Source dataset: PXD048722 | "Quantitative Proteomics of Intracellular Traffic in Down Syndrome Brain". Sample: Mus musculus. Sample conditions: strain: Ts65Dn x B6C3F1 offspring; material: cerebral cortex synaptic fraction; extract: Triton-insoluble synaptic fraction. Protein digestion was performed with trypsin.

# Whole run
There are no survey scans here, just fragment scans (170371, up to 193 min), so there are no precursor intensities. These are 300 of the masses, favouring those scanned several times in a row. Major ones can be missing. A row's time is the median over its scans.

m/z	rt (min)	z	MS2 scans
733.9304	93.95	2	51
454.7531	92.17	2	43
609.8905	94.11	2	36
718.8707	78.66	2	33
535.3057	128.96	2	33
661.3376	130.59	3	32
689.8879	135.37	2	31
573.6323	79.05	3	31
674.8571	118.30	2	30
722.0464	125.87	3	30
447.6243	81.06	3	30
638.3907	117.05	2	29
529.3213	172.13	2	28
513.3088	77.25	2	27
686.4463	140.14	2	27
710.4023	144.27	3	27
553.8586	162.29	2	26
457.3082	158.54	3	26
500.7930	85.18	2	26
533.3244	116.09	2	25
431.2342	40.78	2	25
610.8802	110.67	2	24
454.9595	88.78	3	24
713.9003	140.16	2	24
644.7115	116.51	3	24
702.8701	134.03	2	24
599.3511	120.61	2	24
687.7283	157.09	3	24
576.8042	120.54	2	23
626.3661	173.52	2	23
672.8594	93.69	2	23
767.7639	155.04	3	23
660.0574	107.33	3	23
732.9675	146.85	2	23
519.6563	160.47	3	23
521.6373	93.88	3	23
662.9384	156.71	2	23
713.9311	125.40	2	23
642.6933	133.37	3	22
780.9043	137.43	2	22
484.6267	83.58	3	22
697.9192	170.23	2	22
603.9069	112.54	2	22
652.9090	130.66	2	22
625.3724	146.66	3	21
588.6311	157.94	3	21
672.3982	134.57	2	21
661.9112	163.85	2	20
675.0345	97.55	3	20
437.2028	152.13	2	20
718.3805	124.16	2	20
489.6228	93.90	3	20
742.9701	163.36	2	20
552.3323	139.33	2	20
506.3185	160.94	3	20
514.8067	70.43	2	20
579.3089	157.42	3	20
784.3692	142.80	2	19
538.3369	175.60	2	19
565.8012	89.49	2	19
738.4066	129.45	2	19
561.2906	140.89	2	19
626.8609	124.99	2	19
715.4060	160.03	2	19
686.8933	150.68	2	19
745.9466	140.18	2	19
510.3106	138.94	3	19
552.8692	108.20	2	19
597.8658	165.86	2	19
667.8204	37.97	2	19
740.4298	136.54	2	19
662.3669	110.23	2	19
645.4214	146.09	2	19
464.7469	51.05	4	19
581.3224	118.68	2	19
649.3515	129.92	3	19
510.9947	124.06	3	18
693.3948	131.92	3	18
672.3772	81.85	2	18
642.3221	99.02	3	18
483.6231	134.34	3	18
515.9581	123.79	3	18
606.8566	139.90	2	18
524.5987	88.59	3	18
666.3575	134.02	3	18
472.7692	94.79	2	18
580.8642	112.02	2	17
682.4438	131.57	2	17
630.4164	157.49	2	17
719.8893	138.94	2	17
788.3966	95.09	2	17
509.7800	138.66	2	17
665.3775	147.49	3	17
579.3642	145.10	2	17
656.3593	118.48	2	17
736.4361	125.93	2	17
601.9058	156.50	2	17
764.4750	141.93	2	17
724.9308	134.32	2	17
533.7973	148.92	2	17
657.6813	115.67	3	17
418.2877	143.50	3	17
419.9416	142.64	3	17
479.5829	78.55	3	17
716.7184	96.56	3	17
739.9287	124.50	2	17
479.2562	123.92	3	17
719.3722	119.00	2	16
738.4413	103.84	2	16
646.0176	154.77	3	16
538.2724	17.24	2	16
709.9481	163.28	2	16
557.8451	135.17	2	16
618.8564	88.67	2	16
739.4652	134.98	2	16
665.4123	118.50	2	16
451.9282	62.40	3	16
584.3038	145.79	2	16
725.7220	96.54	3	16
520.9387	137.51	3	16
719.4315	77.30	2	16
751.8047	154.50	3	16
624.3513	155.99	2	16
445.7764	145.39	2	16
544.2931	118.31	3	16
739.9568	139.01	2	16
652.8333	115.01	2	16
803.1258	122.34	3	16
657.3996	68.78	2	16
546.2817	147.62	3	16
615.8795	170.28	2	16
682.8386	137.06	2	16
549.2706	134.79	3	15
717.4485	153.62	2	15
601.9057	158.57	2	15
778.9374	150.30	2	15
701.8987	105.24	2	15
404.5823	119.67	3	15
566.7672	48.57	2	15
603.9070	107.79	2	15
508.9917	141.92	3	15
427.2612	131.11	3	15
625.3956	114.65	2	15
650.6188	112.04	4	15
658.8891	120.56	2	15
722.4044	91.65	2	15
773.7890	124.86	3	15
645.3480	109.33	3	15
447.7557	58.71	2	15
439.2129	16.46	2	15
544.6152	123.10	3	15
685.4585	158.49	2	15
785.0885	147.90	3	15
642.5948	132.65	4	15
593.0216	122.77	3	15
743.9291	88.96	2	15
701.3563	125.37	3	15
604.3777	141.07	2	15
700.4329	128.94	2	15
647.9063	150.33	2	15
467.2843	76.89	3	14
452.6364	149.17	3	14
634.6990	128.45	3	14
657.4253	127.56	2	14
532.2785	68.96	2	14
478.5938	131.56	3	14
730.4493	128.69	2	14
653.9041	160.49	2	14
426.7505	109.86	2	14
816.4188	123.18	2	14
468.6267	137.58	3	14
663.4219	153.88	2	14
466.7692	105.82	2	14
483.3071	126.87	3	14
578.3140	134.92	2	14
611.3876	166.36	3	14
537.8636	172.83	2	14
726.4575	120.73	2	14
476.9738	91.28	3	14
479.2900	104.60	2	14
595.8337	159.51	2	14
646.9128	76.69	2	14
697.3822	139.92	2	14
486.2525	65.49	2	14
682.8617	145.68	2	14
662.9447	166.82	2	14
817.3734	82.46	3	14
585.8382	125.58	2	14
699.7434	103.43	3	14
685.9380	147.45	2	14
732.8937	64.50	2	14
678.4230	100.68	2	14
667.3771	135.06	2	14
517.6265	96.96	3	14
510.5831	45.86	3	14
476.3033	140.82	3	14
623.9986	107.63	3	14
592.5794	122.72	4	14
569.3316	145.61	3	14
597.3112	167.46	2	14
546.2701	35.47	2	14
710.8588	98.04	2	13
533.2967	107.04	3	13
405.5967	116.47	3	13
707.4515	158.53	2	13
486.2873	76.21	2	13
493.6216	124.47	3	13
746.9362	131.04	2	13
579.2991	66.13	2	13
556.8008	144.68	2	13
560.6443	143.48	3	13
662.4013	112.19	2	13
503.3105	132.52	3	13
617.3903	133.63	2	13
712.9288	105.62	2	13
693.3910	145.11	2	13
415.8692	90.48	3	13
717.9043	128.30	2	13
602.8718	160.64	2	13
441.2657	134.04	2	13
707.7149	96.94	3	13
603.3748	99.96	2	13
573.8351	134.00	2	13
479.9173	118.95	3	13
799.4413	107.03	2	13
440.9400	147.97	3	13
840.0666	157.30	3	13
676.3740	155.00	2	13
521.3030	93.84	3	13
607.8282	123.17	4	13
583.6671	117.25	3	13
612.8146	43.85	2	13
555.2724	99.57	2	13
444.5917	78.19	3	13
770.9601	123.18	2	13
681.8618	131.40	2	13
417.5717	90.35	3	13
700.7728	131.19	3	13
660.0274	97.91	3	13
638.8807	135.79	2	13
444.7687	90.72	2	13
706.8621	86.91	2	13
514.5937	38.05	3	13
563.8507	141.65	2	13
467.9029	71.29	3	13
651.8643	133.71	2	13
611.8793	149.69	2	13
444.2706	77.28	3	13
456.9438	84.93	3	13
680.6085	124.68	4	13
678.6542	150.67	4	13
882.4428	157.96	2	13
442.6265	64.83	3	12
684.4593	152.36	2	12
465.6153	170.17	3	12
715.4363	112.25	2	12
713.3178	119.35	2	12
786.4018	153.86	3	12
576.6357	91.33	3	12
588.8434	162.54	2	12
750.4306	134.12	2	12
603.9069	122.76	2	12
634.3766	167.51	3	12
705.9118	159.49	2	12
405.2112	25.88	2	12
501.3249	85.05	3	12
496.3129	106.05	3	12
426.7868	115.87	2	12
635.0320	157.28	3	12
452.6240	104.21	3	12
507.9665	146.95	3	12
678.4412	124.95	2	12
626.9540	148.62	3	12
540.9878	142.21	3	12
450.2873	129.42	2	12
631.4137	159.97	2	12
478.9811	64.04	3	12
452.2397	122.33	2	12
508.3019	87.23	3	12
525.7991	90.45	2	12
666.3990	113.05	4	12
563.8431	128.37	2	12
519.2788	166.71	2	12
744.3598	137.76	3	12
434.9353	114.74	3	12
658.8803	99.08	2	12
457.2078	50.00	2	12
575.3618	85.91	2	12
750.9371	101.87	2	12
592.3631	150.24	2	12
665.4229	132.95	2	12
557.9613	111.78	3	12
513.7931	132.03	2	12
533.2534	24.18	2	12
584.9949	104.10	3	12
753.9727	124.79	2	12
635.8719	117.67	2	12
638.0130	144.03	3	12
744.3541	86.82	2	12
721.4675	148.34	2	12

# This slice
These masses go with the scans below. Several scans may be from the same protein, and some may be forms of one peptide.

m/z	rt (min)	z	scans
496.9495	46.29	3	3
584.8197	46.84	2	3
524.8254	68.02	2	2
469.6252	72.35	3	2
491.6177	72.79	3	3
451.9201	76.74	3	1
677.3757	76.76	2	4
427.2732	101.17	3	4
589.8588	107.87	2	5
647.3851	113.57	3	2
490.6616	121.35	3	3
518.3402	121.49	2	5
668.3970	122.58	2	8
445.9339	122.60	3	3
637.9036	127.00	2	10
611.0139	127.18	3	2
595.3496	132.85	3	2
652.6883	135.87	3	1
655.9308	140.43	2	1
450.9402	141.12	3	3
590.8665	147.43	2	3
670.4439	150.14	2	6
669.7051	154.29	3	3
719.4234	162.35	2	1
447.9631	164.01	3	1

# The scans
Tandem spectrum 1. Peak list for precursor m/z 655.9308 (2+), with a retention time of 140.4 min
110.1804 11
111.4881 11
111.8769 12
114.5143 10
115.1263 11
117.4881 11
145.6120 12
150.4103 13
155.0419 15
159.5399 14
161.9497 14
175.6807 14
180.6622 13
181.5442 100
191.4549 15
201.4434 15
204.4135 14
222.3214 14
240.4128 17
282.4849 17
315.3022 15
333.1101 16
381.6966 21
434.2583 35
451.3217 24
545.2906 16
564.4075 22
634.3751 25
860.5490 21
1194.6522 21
Sequence: not identified

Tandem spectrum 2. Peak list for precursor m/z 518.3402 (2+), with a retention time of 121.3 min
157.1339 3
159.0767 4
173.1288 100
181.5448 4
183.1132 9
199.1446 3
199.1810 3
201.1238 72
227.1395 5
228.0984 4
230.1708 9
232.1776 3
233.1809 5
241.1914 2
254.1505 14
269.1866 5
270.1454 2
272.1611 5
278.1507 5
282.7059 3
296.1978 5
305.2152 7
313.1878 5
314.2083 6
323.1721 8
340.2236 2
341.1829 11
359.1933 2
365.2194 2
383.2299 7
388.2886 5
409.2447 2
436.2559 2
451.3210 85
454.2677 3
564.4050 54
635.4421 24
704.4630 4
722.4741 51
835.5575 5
Sequence: SLISALK[TMTpro]
Estimated confidence: confident
Source protein: Rho GTPase-activating protein 26 (Arhgap26, Q6ZQ82) (or a close relative)
Explained peaks:
m/z 451.3210: y1
m/z 564.4050: y2
m/z 635.4421: y3
m/z 722.4741: y4
m/z 835.5575: y5
m/z 201.1238: b2
m/z 314.2083: b3
m/z 704.4630: y4-18
m/z 183.1132: b2-18
m/z 296.1978: b3-18
m/z 383.2299: b4-18
m/z 454.2677: b5-18
m/z 173.1288: a2
m/z 159.0767: int. SA
m/z 254.1505: int. ISA-18
m/z 272.1611: int. ISA
m/z 305.2152: whole tag

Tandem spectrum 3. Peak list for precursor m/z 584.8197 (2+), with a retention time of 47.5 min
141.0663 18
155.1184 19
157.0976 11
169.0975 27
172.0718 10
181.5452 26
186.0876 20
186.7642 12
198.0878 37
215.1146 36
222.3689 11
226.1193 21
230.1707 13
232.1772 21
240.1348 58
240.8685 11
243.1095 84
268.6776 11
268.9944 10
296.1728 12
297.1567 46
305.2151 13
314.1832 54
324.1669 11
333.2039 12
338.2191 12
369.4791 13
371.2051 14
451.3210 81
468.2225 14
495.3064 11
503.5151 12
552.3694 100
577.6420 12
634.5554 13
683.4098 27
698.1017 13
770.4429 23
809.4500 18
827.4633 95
Sequence: GGAGVGSMTK[TMTpro]
Estimated confidence: confident
Source protein: Small ribosomal subunit protein eS19 (Rps19, Q9CZX8)
Explained peaks:
m/z 451.3210: y1
m/z 552.3694: y2
m/z 683.4098: y3
m/z 770.4429: y4
m/z 827.4633: y5
m/z 186.0876: b3
m/z 243.1095: b4
m/z 809.4500: y5-18
m/z 324.1669: b5-18
m/z 468.2225: b7-18
m/z 215.1146: a4
m/z 157.0976: int. GV
m/z 305.2151: whole tag

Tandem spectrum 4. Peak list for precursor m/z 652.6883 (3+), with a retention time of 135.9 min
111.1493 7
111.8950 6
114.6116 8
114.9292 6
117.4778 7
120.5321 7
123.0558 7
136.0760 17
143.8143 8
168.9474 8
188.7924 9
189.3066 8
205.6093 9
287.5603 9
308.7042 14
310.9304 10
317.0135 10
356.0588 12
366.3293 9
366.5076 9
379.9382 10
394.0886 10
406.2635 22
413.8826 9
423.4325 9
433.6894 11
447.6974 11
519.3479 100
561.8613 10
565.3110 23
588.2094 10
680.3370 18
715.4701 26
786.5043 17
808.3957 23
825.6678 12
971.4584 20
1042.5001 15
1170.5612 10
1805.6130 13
Sequence: [TMTpro]-TLPVAQAYQDNLYR
Estimated confidence: confident
Source protein: Protein TANC2 (Tanc2, A2A690)
Explained peaks:
m/z 565.3110: y4
m/z 680.3370: y5
m/z 808.3957: y6
m/z 971.4584: y7
m/z 1042.5001: y8
m/z 1170.5612: y9
m/z 406.2635: b1
m/z 519.3479: b2
m/z 715.4701: b4
m/z 786.5043: b5
m/z 136.0760: Imm-Y

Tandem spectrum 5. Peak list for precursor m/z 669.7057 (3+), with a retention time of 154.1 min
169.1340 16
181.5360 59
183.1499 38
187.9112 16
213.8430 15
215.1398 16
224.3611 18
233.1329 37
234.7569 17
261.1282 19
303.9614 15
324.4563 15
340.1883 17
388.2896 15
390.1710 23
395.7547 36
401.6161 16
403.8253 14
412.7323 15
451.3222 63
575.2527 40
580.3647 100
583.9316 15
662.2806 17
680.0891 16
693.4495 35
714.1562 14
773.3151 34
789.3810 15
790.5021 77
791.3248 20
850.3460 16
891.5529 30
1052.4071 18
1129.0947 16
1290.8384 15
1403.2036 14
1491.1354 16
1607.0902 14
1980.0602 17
Sequence: M[Oxidation]IENASEVLITPLEK[TMTpro]
Estimated confidence: confident
Source protein: Rho GTPase-activating protein 26 (Arhgap26, Q6ZQ82)
Explained peaks:
m/z 451.3222: y1
m/z 580.3647: y2
m/z 693.4495: y3
m/z 790.5021: y4
m/z 395.7547: y4^2
m/z 891.5529: y5
m/z 261.1282: b2
m/z 390.1710: b3
m/z 575.2527: b5
m/z 662.2806: b6
m/z 791.3248: b7
m/z 773.3151: b7-18
m/z 233.1329: a2
m/z 215.1398: int. IT
m/z 340.1883: int. PLE

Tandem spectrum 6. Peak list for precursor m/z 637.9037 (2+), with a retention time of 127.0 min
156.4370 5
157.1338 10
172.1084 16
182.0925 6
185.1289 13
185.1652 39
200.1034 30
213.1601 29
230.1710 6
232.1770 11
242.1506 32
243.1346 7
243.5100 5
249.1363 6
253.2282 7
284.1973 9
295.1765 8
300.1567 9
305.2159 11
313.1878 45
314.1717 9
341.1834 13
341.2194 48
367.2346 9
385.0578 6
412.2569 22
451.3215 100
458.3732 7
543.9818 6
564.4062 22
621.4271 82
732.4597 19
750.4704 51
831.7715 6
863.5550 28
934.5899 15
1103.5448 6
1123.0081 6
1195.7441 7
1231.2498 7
Sequence: VLQALEGLK[TMTpro]
Estimated confidence: confident
Source protein: Small ribosomal subunit protein eS19 (Rps19, Q9CZX8)
Explained peaks:
m/z 451.3215: y1
m/z 564.4062: y2
m/z 621.4271: y3
m/z 750.4704: y4
m/z 863.5550: y5
m/z 934.5899: y6
m/z 213.1601: b2
m/z 341.2194: b3
m/z 412.2569: b4
m/z 732.4597: y4-18
m/z 185.1652: a2
m/z 157.1338: int. AL-28
m/z 172.1084: int. QA-28
m/z 185.1289: int. AL
m/z 200.1034: int. QA
m/z 242.1506: int. LQ
m/z 243.1346: int. LE
m/z 300.1567: int. LEG
m/z 313.1878: int. LQA
m/z 314.1717: int. ALE
m/z 305.2159: whole tag

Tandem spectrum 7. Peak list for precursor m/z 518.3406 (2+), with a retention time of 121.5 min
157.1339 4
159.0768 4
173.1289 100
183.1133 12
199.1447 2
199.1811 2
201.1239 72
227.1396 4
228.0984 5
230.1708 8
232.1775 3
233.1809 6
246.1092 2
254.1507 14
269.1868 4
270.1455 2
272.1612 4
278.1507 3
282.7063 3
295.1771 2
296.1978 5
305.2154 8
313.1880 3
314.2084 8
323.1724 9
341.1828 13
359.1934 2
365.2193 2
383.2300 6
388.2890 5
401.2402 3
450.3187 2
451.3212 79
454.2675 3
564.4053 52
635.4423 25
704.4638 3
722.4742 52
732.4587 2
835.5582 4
The same precursor as scan 2 and at about the same time. Shared peaks include that scan's b2, b3, y1, y2, y3, y4 and y5.
Sequence: SLISALK[TMTpro]
Estimated confidence: confident
Source protein: Rho GTPase-activating protein 26 (Arhgap26, Q6ZQ82) (or a close relative)
Explained peaks:
m/z 451.3212: y1
m/z 564.4053: y2
m/z 635.4423: y3
m/z 722.4742: y4
m/z 835.5582: y5
m/z 201.1239: b2
m/z 314.2084: b3
m/z 401.2402: b4
m/z 704.4638: y4-18
m/z 183.1133: b2-18
m/z 296.1978: b3-18
m/z 383.2300: b4-18
m/z 454.2675: b5-18
m/z 173.1289: a2
m/z 159.0768: int. SA
m/z 254.1507: int. ISA-18
m/z 272.1612: int. ISA
m/z 305.2154: whole tag

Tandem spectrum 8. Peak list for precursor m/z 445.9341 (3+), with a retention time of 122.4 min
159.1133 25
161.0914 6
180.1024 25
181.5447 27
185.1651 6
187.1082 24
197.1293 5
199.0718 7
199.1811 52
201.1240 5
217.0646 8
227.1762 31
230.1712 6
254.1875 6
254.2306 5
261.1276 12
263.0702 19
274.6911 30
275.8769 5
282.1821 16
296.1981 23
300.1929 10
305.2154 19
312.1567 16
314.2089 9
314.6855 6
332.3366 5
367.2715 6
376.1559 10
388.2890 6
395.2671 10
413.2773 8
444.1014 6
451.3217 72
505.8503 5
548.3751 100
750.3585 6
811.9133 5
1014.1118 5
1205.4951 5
Sequence: LLSVLM[Oxidation]DPK[TMTpro]
Estimated confidence: confident
Source protein: Rho GTPase-activating protein 26 (Arhgap26, Q6ZQ82)
Explained peaks:
m/z 451.3217: y1
m/z 548.3751: y2
m/z 274.6911: y2^2
m/z 227.1762: b2
m/z 314.2089: b3
m/z 413.2773: b4
m/z 296.1981: b3-18
m/z 395.2671: b4-18
m/z 199.1811: a2
m/z 159.1133: int. SV-28
m/z 187.1082: int. SV
m/z 201.1240: int. LS
m/z 261.1276: int. LM[Oxidation]
m/z 263.0702: int. M[Oxidation]D
m/z 282.1821: int. LSV-18
m/z 300.1929: int. LSV
m/z 376.1559: int. LM[Oxidation]D
m/z 305.2154: whole tag

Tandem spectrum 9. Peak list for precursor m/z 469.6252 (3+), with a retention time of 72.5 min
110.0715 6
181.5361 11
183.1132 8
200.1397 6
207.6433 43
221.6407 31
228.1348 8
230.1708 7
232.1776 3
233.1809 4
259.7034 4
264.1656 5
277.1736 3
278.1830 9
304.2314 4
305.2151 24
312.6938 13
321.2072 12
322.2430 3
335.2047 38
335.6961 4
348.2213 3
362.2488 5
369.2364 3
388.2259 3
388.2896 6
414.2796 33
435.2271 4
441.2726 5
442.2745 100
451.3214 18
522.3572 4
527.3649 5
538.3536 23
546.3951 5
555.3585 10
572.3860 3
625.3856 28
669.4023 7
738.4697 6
Sequence: [TMTpro]-HLNLSSK[TMTpro]
Estimated confidence: confident
Source protein: Rho GTPase-activating protein 26 (Arhgap26, Q6ZQ82)
Explained peaks:
m/z 451.3214: y1
m/z 538.3536: y2
m/z 625.3856: y3
m/z 738.4697: y4
m/z 442.2745: b1
m/z 221.6407: b1^2
m/z 555.3585: b2
m/z 278.1830: b2^2
m/z 669.4023: b3
m/z 335.2047: b3^2
m/z 414.2796: a1
m/z 527.3649: a2
m/z 200.1397: int. LN-28
m/z 228.1348: int. LN
m/z 110.0715: Imm-H
m/z 305.2151: whole tag

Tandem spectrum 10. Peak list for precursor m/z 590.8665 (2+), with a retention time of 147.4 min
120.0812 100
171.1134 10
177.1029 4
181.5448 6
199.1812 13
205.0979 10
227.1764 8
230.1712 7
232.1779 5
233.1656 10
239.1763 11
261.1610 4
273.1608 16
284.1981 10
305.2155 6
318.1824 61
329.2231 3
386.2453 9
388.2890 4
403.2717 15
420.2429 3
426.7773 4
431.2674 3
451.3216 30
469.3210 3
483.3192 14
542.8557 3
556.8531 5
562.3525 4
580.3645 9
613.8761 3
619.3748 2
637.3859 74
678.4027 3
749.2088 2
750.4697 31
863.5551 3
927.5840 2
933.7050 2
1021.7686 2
Sequence: LGFLLGEK[TMTpro]
Estimated confidence: confident
Source protein: Protein TANC2 (Tanc2, A2A690)
Explained peaks:
m/z 451.3216: y1
m/z 580.3645: y2
m/z 637.3859: y3
m/z 750.4697: y4
m/z 863.5551: y5
m/z 171.1134: b2
m/z 318.1824: b3
m/z 431.2674: b4
m/z 562.3525: y2-18
m/z 619.3748: y3-18
m/z 403.2717: a4
m/z 177.1029: int. GF-28
m/z 199.1812: int. LL-28
m/z 205.0979: int. GF
m/z 227.1764: int. LL
m/z 233.1656: int. FL-28
m/z 261.1610: int. FL
m/z 284.1981: int. LLG
m/z 120.0812: Imm-F
m/z 305.2155: whole tag

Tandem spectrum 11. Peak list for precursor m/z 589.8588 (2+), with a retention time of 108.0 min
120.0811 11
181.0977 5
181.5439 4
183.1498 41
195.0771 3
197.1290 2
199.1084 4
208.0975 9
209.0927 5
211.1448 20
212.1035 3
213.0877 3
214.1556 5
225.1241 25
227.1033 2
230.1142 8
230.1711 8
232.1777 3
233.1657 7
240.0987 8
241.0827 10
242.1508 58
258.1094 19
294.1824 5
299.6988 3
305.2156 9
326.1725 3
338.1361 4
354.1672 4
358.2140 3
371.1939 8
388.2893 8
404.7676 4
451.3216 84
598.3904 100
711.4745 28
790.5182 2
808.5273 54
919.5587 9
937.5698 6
Sequence: IQEPLFK[TMTpro]
Estimated confidence: confident
Source protein: Serine/threonine-protein phosphatase 2A 56 kDa regulatory subunit epsilon isoform (Ppp2r5e, Q61151) (or a close relative)
Explained peaks:
m/z 451.3216: y1
m/z 598.3904: y2
m/z 711.4745: y3
m/z 808.5273: y4
m/z 404.7676: y4^2
m/z 937.5698: y5
m/z 242.1508: b2
m/z 371.1939: b3
m/z 790.5182: y4-18
m/z 919.5587: y5-18
m/z 225.1241: b2-17
m/z 354.1672: b3-17
m/z 214.1556: a2
m/z 183.1498: int. PL-28
m/z 199.1084: int. EP-28
m/z 209.0927: int. EP-18
m/z 211.1448: int. PL
m/z 227.1033: int. EP
m/z 230.1142: int. QE-28
m/z 240.0987: int. QE-18
m/z 258.1094: int. QE
m/z 358.2140: int. PLF
m/z 120.0811: Imm-F
m/z 305.2156: whole tag

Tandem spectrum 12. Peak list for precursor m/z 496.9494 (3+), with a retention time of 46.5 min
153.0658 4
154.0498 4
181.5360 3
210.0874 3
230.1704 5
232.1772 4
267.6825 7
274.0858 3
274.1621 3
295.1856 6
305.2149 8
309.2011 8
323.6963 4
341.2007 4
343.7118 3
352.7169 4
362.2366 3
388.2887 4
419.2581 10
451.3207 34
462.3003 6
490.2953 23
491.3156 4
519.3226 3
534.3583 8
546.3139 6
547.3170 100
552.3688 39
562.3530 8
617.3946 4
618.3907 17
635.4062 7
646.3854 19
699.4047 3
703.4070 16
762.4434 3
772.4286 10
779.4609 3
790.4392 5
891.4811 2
Sequence: [TMTpro]-GGAGVGSM[Oxidation]TK[TMTpro]
Estimated confidence: confident
Source protein: Small ribosomal subunit protein eS19 (Rps19, Q9CZX8)
Explained peaks:
m/z 451.3207: y1
m/z 552.3688: y2
m/z 699.4047: y3
m/z 362.2366: b1
m/z 419.2581: b2
m/z 490.2953: b3
m/z 547.3170: b4
m/z 646.3854: b5
m/z 703.4070: b6
m/z 790.4392: b7
m/z 534.3583: y2-18
m/z 267.6825: y2-18^2
m/z 635.4062: y3-64
m/z 341.2007: y3-18^2
m/z 779.4609: y5-64
m/z 772.4286: b7-18
m/z 462.3003: a3
m/z 519.3226: a4
m/z 618.3907: a5
m/z 762.4434: a7
m/z 305.2149: whole tag

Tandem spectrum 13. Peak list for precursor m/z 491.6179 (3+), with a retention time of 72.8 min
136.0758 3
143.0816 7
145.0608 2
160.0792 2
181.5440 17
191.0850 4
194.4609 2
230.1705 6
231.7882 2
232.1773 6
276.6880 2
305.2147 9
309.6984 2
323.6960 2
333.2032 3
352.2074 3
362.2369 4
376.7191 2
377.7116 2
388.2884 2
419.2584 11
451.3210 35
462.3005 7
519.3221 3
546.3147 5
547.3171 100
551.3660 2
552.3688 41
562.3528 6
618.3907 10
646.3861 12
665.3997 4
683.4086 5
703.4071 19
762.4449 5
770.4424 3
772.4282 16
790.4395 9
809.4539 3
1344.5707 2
Against scan 3, the neutral mass is about 304.21 Da heavier. The peaks in common include scan 3's y1, y2, y3 and y4. Moved by the same mass: that scan's b4 to 547.3171.
Sequence: [TMTpro]-GGAGVGSMTK[TMTpro]
Estimated confidence: confident
Source protein: Small ribosomal subunit protein eS19 (Rps19, Q9CZX8)
Explained peaks:
m/z 451.3210: y1
m/z 552.3688: y2
m/z 276.6880: y2^2
m/z 683.4086: y3
m/z 770.4424: y4
m/z 362.2369: b1
m/z 419.2584: b2
m/z 547.3171: b4
m/z 646.3861: b5
m/z 703.4071: b6
m/z 790.4395: b7
m/z 665.3997: y3-18
m/z 333.2032: y3-18^2
m/z 376.7191: y4-18^2
m/z 809.4539: y5-18
m/z 772.4282: b7-18
m/z 462.3005: a3
m/z 519.3221: a4
m/z 618.3907: a5
m/z 762.4449: a7
m/z 145.0608: int. GS
m/z 305.2147: whole tag

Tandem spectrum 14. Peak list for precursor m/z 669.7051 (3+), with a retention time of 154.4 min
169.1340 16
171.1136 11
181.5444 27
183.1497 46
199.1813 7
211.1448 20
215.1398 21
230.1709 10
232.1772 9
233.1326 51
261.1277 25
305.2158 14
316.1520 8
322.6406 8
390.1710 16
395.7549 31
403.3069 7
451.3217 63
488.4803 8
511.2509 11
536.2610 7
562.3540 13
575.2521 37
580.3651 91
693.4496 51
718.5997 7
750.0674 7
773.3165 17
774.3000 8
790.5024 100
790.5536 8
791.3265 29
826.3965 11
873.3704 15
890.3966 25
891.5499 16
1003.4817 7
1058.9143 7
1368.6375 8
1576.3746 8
The same precursor as scan 5 and at about the same time. Shared peaks include scan 5's b5, b7, y1, y2, y3, y4, y4^2 and y5.
Sequence: M[Oxidation]IENASEVLITPLEK[TMTpro]
Estimated confidence: confident
Source protein: Rho GTPase-activating protein 26 (Arhgap26, Q6ZQ82)
Explained peaks:
m/z 451.3217: y1
m/z 580.3651: y2
m/z 693.4496: y3
m/z 790.5024: y4
m/z 395.7549: y4^2
m/z 891.5499: y5
m/z 261.1277: b2
m/z 390.1710: b3
m/z 575.2521: b5
m/z 791.3265: b7
m/z 890.3966: b8
m/z 1003.4817: b9
m/z 562.3540: y2-18
m/z 511.2509: b5-64
m/z 773.3165: b7-18
m/z 774.3000: b7-17
m/z 826.3965: b8-64
m/z 873.3704: b8-17
m/z 233.1326: a2
m/z 183.1497: int. PL-28
m/z 211.1448: int. PL
m/z 215.1398: int. IT
m/z 316.1520: int. SEV
m/z 305.2158: whole tag

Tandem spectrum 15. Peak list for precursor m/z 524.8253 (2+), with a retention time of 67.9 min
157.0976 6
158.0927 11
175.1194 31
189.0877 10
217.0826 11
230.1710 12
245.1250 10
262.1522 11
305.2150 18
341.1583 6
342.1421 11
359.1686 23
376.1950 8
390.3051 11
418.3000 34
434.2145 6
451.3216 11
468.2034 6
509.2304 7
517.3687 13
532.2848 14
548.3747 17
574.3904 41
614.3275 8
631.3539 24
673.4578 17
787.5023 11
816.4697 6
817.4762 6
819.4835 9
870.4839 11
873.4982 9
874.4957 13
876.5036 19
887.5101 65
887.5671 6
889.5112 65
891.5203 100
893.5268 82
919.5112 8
Sequence: [TMTpro]-IVGVNSR
Estimated confidence: confident
Source protein: Rho GTPase-activating protein 26 (Arhgap26, Q6ZQ82)
Explained peaks:
m/z 175.1194: y1
m/z 262.1522: y2
m/z 376.1950: y3
m/z 532.2848: y5
m/z 631.3539: y6
m/z 418.3000: b1
m/z 517.3687: b2
m/z 574.3904: b3
m/z 673.4578: b4
m/z 787.5023: b5
m/z 158.0927: y1-17
m/z 245.1250: y2-17
m/z 359.1686: y3-17
m/z 614.3275: y6-17
m/z 390.3051: a1
m/z 305.2150: whole tag

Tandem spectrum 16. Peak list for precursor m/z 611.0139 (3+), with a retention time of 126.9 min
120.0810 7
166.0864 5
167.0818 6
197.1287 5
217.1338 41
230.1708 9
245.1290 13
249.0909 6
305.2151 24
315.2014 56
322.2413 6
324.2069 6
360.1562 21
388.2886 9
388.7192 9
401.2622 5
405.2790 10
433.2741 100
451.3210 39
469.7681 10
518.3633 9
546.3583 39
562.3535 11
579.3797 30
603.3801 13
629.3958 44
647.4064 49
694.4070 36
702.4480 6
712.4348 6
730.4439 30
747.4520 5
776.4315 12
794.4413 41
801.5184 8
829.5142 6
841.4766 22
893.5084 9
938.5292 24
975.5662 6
Sequence: [TMTpro]-QITM[Oxidation]VPFDQK[TMTpro]
Estimated confidence: confident
Source protein: Rho GTPase-activating protein 26 (Arhgap26, Q6ZQ82)
Explained peaks:
m/z 451.3210: y1
m/z 579.3797: y2
m/z 694.4070: y3
m/z 841.4766: y4
m/z 938.5292: y5
m/z 469.7681: y5^2
m/z 433.2741: b1
m/z 546.3583: b2
m/z 647.4064: b3
m/z 794.4413: b4
m/z 893.5084: b5
m/z 562.3535: y2-17
m/z 629.3958: b3-18
m/z 730.4439: b4-64
m/z 776.4315: b4-18
m/z 829.5142: b5-64
m/z 405.2790: a1
m/z 518.3633: a2
m/z 197.1287: int. VP
m/z 217.1338: int. PF-28
m/z 245.1290: int. PF
m/z 249.0909: int. TM[Oxidation]
m/z 360.1562: int. PFD
m/z 120.0810: Imm-F
m/z 305.2151: whole tag

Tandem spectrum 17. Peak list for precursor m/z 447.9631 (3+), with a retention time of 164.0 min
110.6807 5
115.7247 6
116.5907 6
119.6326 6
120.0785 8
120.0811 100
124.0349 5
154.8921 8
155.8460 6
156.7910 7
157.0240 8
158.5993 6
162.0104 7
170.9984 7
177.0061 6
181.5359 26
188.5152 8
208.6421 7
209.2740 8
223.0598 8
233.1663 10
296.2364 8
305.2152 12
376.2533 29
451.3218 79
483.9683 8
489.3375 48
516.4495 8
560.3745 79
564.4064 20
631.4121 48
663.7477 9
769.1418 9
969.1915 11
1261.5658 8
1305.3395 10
Sequence: [TMTpro]-ALAAFLK[TMTpro]
Estimated confidence: confident
Source protein: Small ribosomal subunit protein eS19 (Rps19, Q9CZX8)
Explained peaks:
m/z 451.3218: y1
m/z 564.4064: y2
m/z 376.2533: b1
m/z 489.3375: b2
m/z 560.3745: b3
m/z 631.4121: b4
m/z 120.0811: Imm-F
m/z 305.2152: whole tag

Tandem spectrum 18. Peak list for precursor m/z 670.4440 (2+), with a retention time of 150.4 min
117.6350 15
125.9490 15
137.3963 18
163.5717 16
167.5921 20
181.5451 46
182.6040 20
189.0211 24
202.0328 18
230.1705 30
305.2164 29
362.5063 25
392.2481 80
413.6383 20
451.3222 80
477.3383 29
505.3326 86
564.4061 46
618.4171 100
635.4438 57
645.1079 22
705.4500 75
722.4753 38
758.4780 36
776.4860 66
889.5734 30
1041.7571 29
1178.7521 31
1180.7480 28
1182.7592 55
Relative to scan 7, the neutral mass is about 304.21 Da heavier. Recurring here: scan 7's y1, y2, y3 and y4. Moved by the same mass: scan 7's b2 to 505.3326, b3 to 618.4171, b4 to 705.4500.
Sequence: [TMTpro]-SLISALK[TMTpro]
Estimated confidence: confident
Source protein: Rho GTPase-activating protein 26 (Arhgap26, Q6ZQ82) (or a close relative)
Explained peaks:
m/z 451.3222: y1
m/z 564.4061: y2
m/z 635.4438: y3
m/z 722.4753: y4
m/z 392.2481: b1
m/z 505.3326: b2
m/z 618.4171: b3
m/z 705.4500: b4
m/z 776.4860: b5
m/z 889.5734: b6
m/z 758.4780: b5-18
m/z 477.3383: a2
m/z 305.2164: whole tag

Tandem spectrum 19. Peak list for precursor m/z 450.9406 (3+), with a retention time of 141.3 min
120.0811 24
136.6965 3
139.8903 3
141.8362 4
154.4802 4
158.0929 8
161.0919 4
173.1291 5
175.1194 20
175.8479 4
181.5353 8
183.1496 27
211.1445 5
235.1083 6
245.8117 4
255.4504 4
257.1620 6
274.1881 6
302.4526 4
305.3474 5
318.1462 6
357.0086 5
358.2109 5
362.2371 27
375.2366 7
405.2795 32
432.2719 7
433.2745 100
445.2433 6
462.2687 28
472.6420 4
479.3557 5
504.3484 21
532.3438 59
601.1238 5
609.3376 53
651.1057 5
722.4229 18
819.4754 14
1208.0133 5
Sequence: [TMTpro]-GAVPLFSTVR
Estimated confidence: confident
Source protein: Protein TANC2 (Tanc2, A2A690)
Explained peaks:
m/z 175.1194: y1
m/z 274.1881: y2
m/z 375.2366: y3
m/z 462.2687: y4
m/z 609.3376: y5
m/z 722.4229: y6
m/z 819.4754: y7
m/z 362.2371: b1
m/z 433.2745: b2
m/z 532.3438: b3
m/z 158.0929: y1-17
m/z 257.1620: y2-17
m/z 358.2109: y3-17
m/z 445.2433: y4-17
m/z 405.2795: a2
m/z 504.3484: a3
m/z 183.1496: int. PL-28
m/z 211.1445: int. PL
m/z 235.1083: int. FS
m/z 120.0811: Imm-F

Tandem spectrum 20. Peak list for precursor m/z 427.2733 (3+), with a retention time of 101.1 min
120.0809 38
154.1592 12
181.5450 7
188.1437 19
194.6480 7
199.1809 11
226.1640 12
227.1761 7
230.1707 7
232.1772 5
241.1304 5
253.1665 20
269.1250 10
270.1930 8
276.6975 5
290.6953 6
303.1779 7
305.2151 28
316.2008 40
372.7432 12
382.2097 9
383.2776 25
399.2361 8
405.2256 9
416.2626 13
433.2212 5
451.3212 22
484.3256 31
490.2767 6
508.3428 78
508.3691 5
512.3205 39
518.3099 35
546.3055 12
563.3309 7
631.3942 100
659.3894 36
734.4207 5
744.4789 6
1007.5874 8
Sequence: ILREFLGK[TMTpro]
Estimated confidence: confident
Source protein: Lysophosphatidylserine lipase ABHD12 (Abhd12, Q99LR1)
Explained peaks:
m/z 451.3212: y1
m/z 226.1640: y1^2
m/z 508.3428: y2
m/z 227.1761: b2
m/z 383.2776: b3
m/z 512.3205: b4
m/z 659.3894: b5
m/z 199.1809: a2
m/z 484.3256: a4
m/z 631.3942: a5
m/z 270.1930: int. LR
m/z 399.2361: int. LRE
m/z 433.2212: int. REF
m/z 546.3055: int. LREF
m/z 120.0809: Imm-F
m/z 305.2151: whole tag

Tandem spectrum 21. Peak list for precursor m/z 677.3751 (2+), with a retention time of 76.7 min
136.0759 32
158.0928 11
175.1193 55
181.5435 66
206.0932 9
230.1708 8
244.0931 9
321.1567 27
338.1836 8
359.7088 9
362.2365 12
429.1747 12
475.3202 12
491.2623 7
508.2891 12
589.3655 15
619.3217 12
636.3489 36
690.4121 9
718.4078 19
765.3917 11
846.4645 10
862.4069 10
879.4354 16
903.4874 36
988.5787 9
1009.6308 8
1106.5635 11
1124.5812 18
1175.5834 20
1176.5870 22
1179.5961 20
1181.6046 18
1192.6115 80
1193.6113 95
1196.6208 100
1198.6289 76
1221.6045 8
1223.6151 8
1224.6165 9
Sequence: [TMTpro]-GINEQGLYR
Estimated confidence: confident
Source protein: Rho GTPase-activating protein 26 (Arhgap26, Q6ZQ82)
Explained peaks:
m/z 175.1193: y1
m/z 338.1836: y2
m/z 508.2891: y4
m/z 636.3489: y5
m/z 765.3917: y6
m/z 879.4354: y7
m/z 362.2365: b1
m/z 475.3202: b2
m/z 589.3655: b3
m/z 718.4078: b4
m/z 846.4645: b5
m/z 903.4874: b6
m/z 158.0928: y1-17
m/z 321.1567: y2-17
m/z 491.2623: y4-17
m/z 619.3217: y5-17
m/z 862.4069: y7-17
m/z 690.4121: a4
m/z 429.1747: int. NEQG
m/z 136.0759: Imm-Y

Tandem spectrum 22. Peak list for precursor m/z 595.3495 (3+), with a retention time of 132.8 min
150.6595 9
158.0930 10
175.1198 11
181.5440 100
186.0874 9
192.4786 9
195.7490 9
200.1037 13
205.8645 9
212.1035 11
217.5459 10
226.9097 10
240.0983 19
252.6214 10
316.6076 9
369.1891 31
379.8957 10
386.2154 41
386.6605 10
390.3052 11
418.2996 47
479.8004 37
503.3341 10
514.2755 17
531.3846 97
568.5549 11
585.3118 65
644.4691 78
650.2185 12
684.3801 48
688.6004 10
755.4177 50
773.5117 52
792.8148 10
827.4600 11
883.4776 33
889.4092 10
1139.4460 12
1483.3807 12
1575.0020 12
Sequence: [TMTpro]-LLLEQGAAVAQPNR
Estimated confidence: confident
Source protein: Protein TANC2 (Tanc2, A2A690)
Explained peaks:
m/z 175.1198: y1
m/z 386.2154: y3
m/z 514.2755: y4
m/z 585.3118: y5
m/z 684.3801: y6
m/z 755.4177: y7
m/z 883.4776: y9
m/z 418.2996: b1
m/z 531.3846: b2
m/z 644.4691: b3
m/z 773.5117: b4
m/z 158.0930: y1-17
m/z 369.1891: y3-17
m/z 390.3052: a1
m/z 186.0874: int. QG
m/z 200.1037: int. AQ
m/z 212.1035: int. PN

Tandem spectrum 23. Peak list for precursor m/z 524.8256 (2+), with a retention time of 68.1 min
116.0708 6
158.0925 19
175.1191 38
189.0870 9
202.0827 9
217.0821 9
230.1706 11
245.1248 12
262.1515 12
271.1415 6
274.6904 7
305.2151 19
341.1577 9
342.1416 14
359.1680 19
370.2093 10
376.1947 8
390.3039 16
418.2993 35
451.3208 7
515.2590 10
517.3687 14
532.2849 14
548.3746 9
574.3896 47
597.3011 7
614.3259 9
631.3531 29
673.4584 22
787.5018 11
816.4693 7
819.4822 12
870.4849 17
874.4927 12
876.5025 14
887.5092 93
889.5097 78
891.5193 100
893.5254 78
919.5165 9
Same precursor as scan 15 and at about the same time. Recurring here: scan 15's b3, b4, b5, y1, y2, y3, y5 and y6.
Sequence: [TMTpro]-IVGVNSR
Estimated confidence: confident
Source protein: Rho GTPase-activating protein 26 (Arhgap26, Q6ZQ82)
Explained peaks:
m/z 175.1191: y1
m/z 262.1515: y2
m/z 376.1947: y3
m/z 532.2849: y5
m/z 631.3531: y6
m/z 418.2993: b1
m/z 517.3687: b2
m/z 574.3896: b3
m/z 673.4584: b4
m/z 787.5018: b5
m/z 158.0925: y1-17
m/z 245.1248: y2-17
m/z 359.1680: y3-17
m/z 515.2590: y5-17
m/z 614.3259: y6-17
m/z 390.3039: a1
m/z 271.1415: int. GVN
m/z 370.2093: int. VGVN
m/z 305.2151: whole tag

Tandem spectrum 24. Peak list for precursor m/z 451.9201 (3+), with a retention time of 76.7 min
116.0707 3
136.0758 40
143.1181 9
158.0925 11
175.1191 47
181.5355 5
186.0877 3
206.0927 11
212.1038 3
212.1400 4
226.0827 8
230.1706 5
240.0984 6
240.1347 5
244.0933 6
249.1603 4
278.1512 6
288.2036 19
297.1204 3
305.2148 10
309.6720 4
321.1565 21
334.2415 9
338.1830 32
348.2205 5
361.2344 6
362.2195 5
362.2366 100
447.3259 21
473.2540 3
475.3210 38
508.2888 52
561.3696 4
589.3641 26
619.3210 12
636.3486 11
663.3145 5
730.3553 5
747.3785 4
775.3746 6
The same neutral mass as scan 21, at another charge and at about the same time. The peaks in common include that scan's b1, b2, b3, y1, y2, y4 and y5.
Sequence: [TMTpro]-GINEQGLYR
Estimated confidence: confident
Source protein: Rho GTPase-activating protein 26 (Arhgap26, Q6ZQ82)
Explained peaks:
m/z 175.1191: y1
m/z 338.1830: y2
m/z 508.2888: y4
m/z 636.3486: y5
m/z 362.2366: b1
m/z 475.3210: b2
m/z 589.3641: b3
m/z 158.0925: y1-17
m/z 321.1565: y2-17
m/z 619.3210: y5-17
m/z 747.3785: y6-18
m/z 334.2415: a1
m/z 447.3259: a2
m/z 561.3696: a3
m/z 186.0877: int. QG
m/z 226.0827: int. NE-18
m/z 244.0933: int. NE
m/z 136.0758: Imm-Y
m/z 305.2148: whole tag

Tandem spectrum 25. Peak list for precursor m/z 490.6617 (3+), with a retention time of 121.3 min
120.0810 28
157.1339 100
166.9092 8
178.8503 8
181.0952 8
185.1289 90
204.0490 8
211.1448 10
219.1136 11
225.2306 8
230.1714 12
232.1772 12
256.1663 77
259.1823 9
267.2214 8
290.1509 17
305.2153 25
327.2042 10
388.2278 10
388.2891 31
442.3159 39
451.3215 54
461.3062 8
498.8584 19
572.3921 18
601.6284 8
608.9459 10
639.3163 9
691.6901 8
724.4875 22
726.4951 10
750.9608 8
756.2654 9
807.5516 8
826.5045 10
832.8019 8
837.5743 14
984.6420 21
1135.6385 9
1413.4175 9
Sequence: ALAAFLK[TMTpro]K[TMTpro]
Estimated confidence: confident
Source protein: Small ribosomal subunit protein eS19 (Rps19, Q9CZX8)
Explained peaks:
m/z 451.3215: y1
m/z 442.3159: y2^2
m/z 498.8584: y3^2
m/z 572.3921: y4^2
m/z 185.1289: b2
m/z 256.1663: b3
m/z 327.2042: b4
m/z 157.1339: a2
m/z 219.1136: int. AF
m/z 290.1509: int. AAF
m/z 120.0810: Imm-F
m/z 305.2153: whole tag

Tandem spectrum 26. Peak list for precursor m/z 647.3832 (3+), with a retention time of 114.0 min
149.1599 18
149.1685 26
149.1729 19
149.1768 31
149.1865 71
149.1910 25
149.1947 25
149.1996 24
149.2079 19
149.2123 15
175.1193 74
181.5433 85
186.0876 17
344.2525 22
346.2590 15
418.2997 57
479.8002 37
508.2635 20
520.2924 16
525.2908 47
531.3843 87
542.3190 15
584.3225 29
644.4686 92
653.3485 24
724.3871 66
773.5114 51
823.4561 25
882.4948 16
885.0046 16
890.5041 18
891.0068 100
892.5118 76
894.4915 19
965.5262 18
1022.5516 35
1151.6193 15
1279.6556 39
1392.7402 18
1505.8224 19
Against scan 22, the neutral mass is about 156.10 Da heavier. Shared peaks include scan 22's b1, b2, b3, b4 and y1. Moved by the same mass: scan 22's y3 to 542.3190 (y4 here).
Sequence: [TMTpro]-LLLEQGAAVAQPNRR
Estimated confidence: confident
Source protein: Protein TANC2 (Tanc2, A2A690)
Explained peaks:
m/z 175.1193: y1
m/z 542.3190: y4
m/z 520.2924: y10^2
m/z 584.3225: y11^2
m/z 418.2997: b1
m/z 531.3843: b2
m/z 644.4686: b3
m/z 773.5114: b4
m/z 525.2908: y4-17
m/z 653.3485: y5-17
m/z 724.3871: y6-17
m/z 823.4561: y7-17
m/z 894.4915: y8-17
m/z 965.5262: y9-17
m/z 1022.5516: y10-17
m/z 1279.6556: y12-17
m/z 1392.7402: y13-17
m/z 1505.8224: y14-17
m/z 186.0876: int. QG

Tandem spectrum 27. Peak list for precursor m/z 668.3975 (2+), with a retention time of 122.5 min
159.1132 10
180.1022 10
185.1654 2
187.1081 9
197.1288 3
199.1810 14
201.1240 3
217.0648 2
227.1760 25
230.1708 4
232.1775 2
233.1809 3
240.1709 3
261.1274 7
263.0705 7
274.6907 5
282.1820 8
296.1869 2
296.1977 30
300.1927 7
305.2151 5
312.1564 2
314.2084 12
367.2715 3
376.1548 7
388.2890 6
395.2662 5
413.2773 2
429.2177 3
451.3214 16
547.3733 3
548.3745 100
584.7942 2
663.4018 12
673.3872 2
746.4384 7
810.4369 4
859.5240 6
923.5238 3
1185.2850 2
The same neutral mass as scan 8, in a different charge state and at about the same time. Shared peaks include that scan's b2, b3, b4, y1 and y2.
Sequence: LLSVLM[Oxidation]DPK[TMTpro]
Estimated confidence: confident
Source protein: Rho GTPase-activating protein 26 (Arhgap26, Q6ZQ82)
Explained peaks:
m/z 451.3214: y1
m/z 548.3745: y2
m/z 663.4018: y3
m/z 810.4369: y4
m/z 923.5238: y5
m/z 227.1760: b2
m/z 314.2084: b3
m/z 413.2773: b4
m/z 746.4384: y4-64
m/z 859.5240: y5-64
m/z 296.1977: b3-18
m/z 395.2662: b4-18
m/z 199.1810: a2
m/z 159.1132: int. SV-28
m/z 187.1081: int. SV
m/z 201.1240: int. LS
m/z 261.1274: int. LM[Oxidation]
m/z 263.0705: int. M[Oxidation]D
m/z 282.1820: int. LSV-18
m/z 300.1927: int. LSV
m/z 376.1548: int. LM[Oxidation]D
m/z 305.2151: whole tag

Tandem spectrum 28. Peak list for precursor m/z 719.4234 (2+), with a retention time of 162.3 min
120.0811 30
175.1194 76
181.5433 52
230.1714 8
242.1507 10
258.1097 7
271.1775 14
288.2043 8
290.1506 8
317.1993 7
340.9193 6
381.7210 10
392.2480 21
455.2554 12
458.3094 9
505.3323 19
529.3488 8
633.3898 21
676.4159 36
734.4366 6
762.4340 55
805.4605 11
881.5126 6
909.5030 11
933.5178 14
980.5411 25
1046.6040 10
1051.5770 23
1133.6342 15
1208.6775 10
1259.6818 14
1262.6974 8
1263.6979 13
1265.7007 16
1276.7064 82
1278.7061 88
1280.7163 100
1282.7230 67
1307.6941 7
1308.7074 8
Sequence: [TMTpro]-SLQEFAAVLR
Estimated confidence: confident
Source protein: Rho GTPase-activating protein 26 (Arhgap26, Q6ZQ82)
Explained peaks:
m/z 175.1194: y1
m/z 288.2043: y2
m/z 458.3094: y4
m/z 529.3488: y5
m/z 676.4159: y6
m/z 805.4605: y7
m/z 933.5178: y8
m/z 1046.6040: y9
m/z 392.2480: b1
m/z 505.3323: b2
m/z 633.3898: b3
m/z 762.4340: b4
m/z 909.5030: b5
m/z 980.5411: b6
m/z 1051.5770: b7
m/z 271.1775: y2-17
m/z 734.4366: a4
m/z 881.5126: a5
m/z 242.1507: int. LQ
m/z 258.1097: int. QE
m/z 290.1506: int. FAA
m/z 120.0811: Imm-F

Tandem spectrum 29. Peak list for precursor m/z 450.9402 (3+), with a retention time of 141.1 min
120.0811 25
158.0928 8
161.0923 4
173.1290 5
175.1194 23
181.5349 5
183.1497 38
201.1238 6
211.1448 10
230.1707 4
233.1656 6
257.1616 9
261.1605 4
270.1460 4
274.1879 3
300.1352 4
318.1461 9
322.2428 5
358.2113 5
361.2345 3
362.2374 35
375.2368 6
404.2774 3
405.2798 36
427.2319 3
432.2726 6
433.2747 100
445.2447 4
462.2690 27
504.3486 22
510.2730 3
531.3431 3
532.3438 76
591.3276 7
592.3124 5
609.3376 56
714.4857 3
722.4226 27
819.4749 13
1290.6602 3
The same precursor as scan 19 and at about the same time. Shared peaks include that scan's b3, y1, y2, y3, y4, y5, y6 and y7.
Sequence: [TMTpro]-GAVPLFSTVR
Estimated confidence: confident
Source protein: Protein TANC2 (Tanc2, A2A690)
Explained peaks:
m/z 175.1194: y1
m/z 274.1879: y2
m/z 375.2368: y3
m/z 462.2690: y4
m/z 609.3376: y5
m/z 722.4226: y6
m/z 819.4749: y7
m/z 362.2374: b1
m/z 433.2747: b2
m/z 532.3438: b3
m/z 158.0928: y1-17
m/z 257.1616: y2-17
m/z 358.2113: y3-17
m/z 445.2447: y4-17
m/z 591.3276: y5-18
m/z 592.3124: y5-17
m/z 405.2798: a2
m/z 504.3486: a3
m/z 173.1290: int. TV-28
m/z 183.1497: int. PL-28
m/z 201.1238: int. TV
m/z 211.1448: int. PL
m/z 233.1656: int. LF-28
m/z 261.1605: int. LF
m/z 120.0811: Imm-F

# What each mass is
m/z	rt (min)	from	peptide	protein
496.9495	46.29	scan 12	[TMTpro]-GGAGVGSM[Oxidation]TK[TMTpro]	Rps19
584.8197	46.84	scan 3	GGAGVGSMTK[TMTpro]	Rps19
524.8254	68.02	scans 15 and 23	[TMTpro]-IVGVNSR	Arhgap26
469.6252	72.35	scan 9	[TMTpro]-HLNLSSK[TMTpro]	Arhgap26
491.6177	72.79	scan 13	[TMTpro]-GGAGVGSMTK[TMTpro]	Rps19
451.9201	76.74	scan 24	[TMTpro]-GINEQGLYR	Arhgap26
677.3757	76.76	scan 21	[TMTpro]-GINEQGLYR	Arhgap26
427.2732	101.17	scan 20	ILREFLGK[TMTpro]	Abhd12
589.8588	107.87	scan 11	IQEPLFK[TMTpro]	Ppp2r5e (or a close relative)
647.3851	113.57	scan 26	[TMTpro]-LLLEQGAAVAQPNRR	Tanc2
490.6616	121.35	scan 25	ALAAFLK[TMTpro]K[TMTpro]	Rps19
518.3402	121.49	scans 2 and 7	SLISALK[TMTpro]	Arhgap26 (or a close relative)
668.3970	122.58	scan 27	LLSVLM[Oxidation]DPK[TMTpro]	Arhgap26
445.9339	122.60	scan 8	LLSVLM[Oxidation]DPK[TMTpro]	Arhgap26
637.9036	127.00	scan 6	VLQALEGLK[TMTpro]	Rps19
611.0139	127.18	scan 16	[TMTpro]-QITM[Oxidation]VPFDQK[TMTpro]	Arhgap26
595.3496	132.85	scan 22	[TMTpro]-LLLEQGAAVAQPNR	Tanc2
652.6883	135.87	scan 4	[TMTpro]-TLPVAQAYQDNLYR	Tanc2
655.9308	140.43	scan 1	unassigned	-
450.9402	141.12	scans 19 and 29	[TMTpro]-GAVPLFSTVR	Tanc2
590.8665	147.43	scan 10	LGFLLGEK[TMTpro]	Tanc2
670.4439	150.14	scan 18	[TMTpro]-SLISALK[TMTpro]	Arhgap26 (or a close relative)
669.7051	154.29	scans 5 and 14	M[Oxidation]IENASEVLITPLEK[TMTpro]	Arhgap26
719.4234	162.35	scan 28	[TMTpro]-SLQEFAAVLR	Arhgap26
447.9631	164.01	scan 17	[TMTpro]-ALAAFLK[TMTpro]	Rps19

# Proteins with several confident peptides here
- Scans 2, 5, 7, 8, 9, 14, 15, 16, 18, 21, 23, 24, 27 and 28: 8 peptides of Rho GTPase-activating protein 26 (Arhgap26, Q6ZQ82). These scans cover residues 45-51, 86-95, 104-118, 148-154, 297-306, 404-419 and 423-431 of its 814 residues. 1 of the peptides could also come from a close relative.
- Scans 3, 6, 12, 13, 17 and 25: 4 peptides of Small ribosomal subunit protein eS19 (Rps19, Q9CZX8). These scans cover residues 17-24, 68-77 and 103-111 of its 145 residues.
- Scans 4, 10, 19, 22, 26 and 29: 5 peptides of Protein TANC2 (Tanc2, A2A690). These scans cover residues 94-101, 1052-1076 and 1956-1969 of its 1994 residues.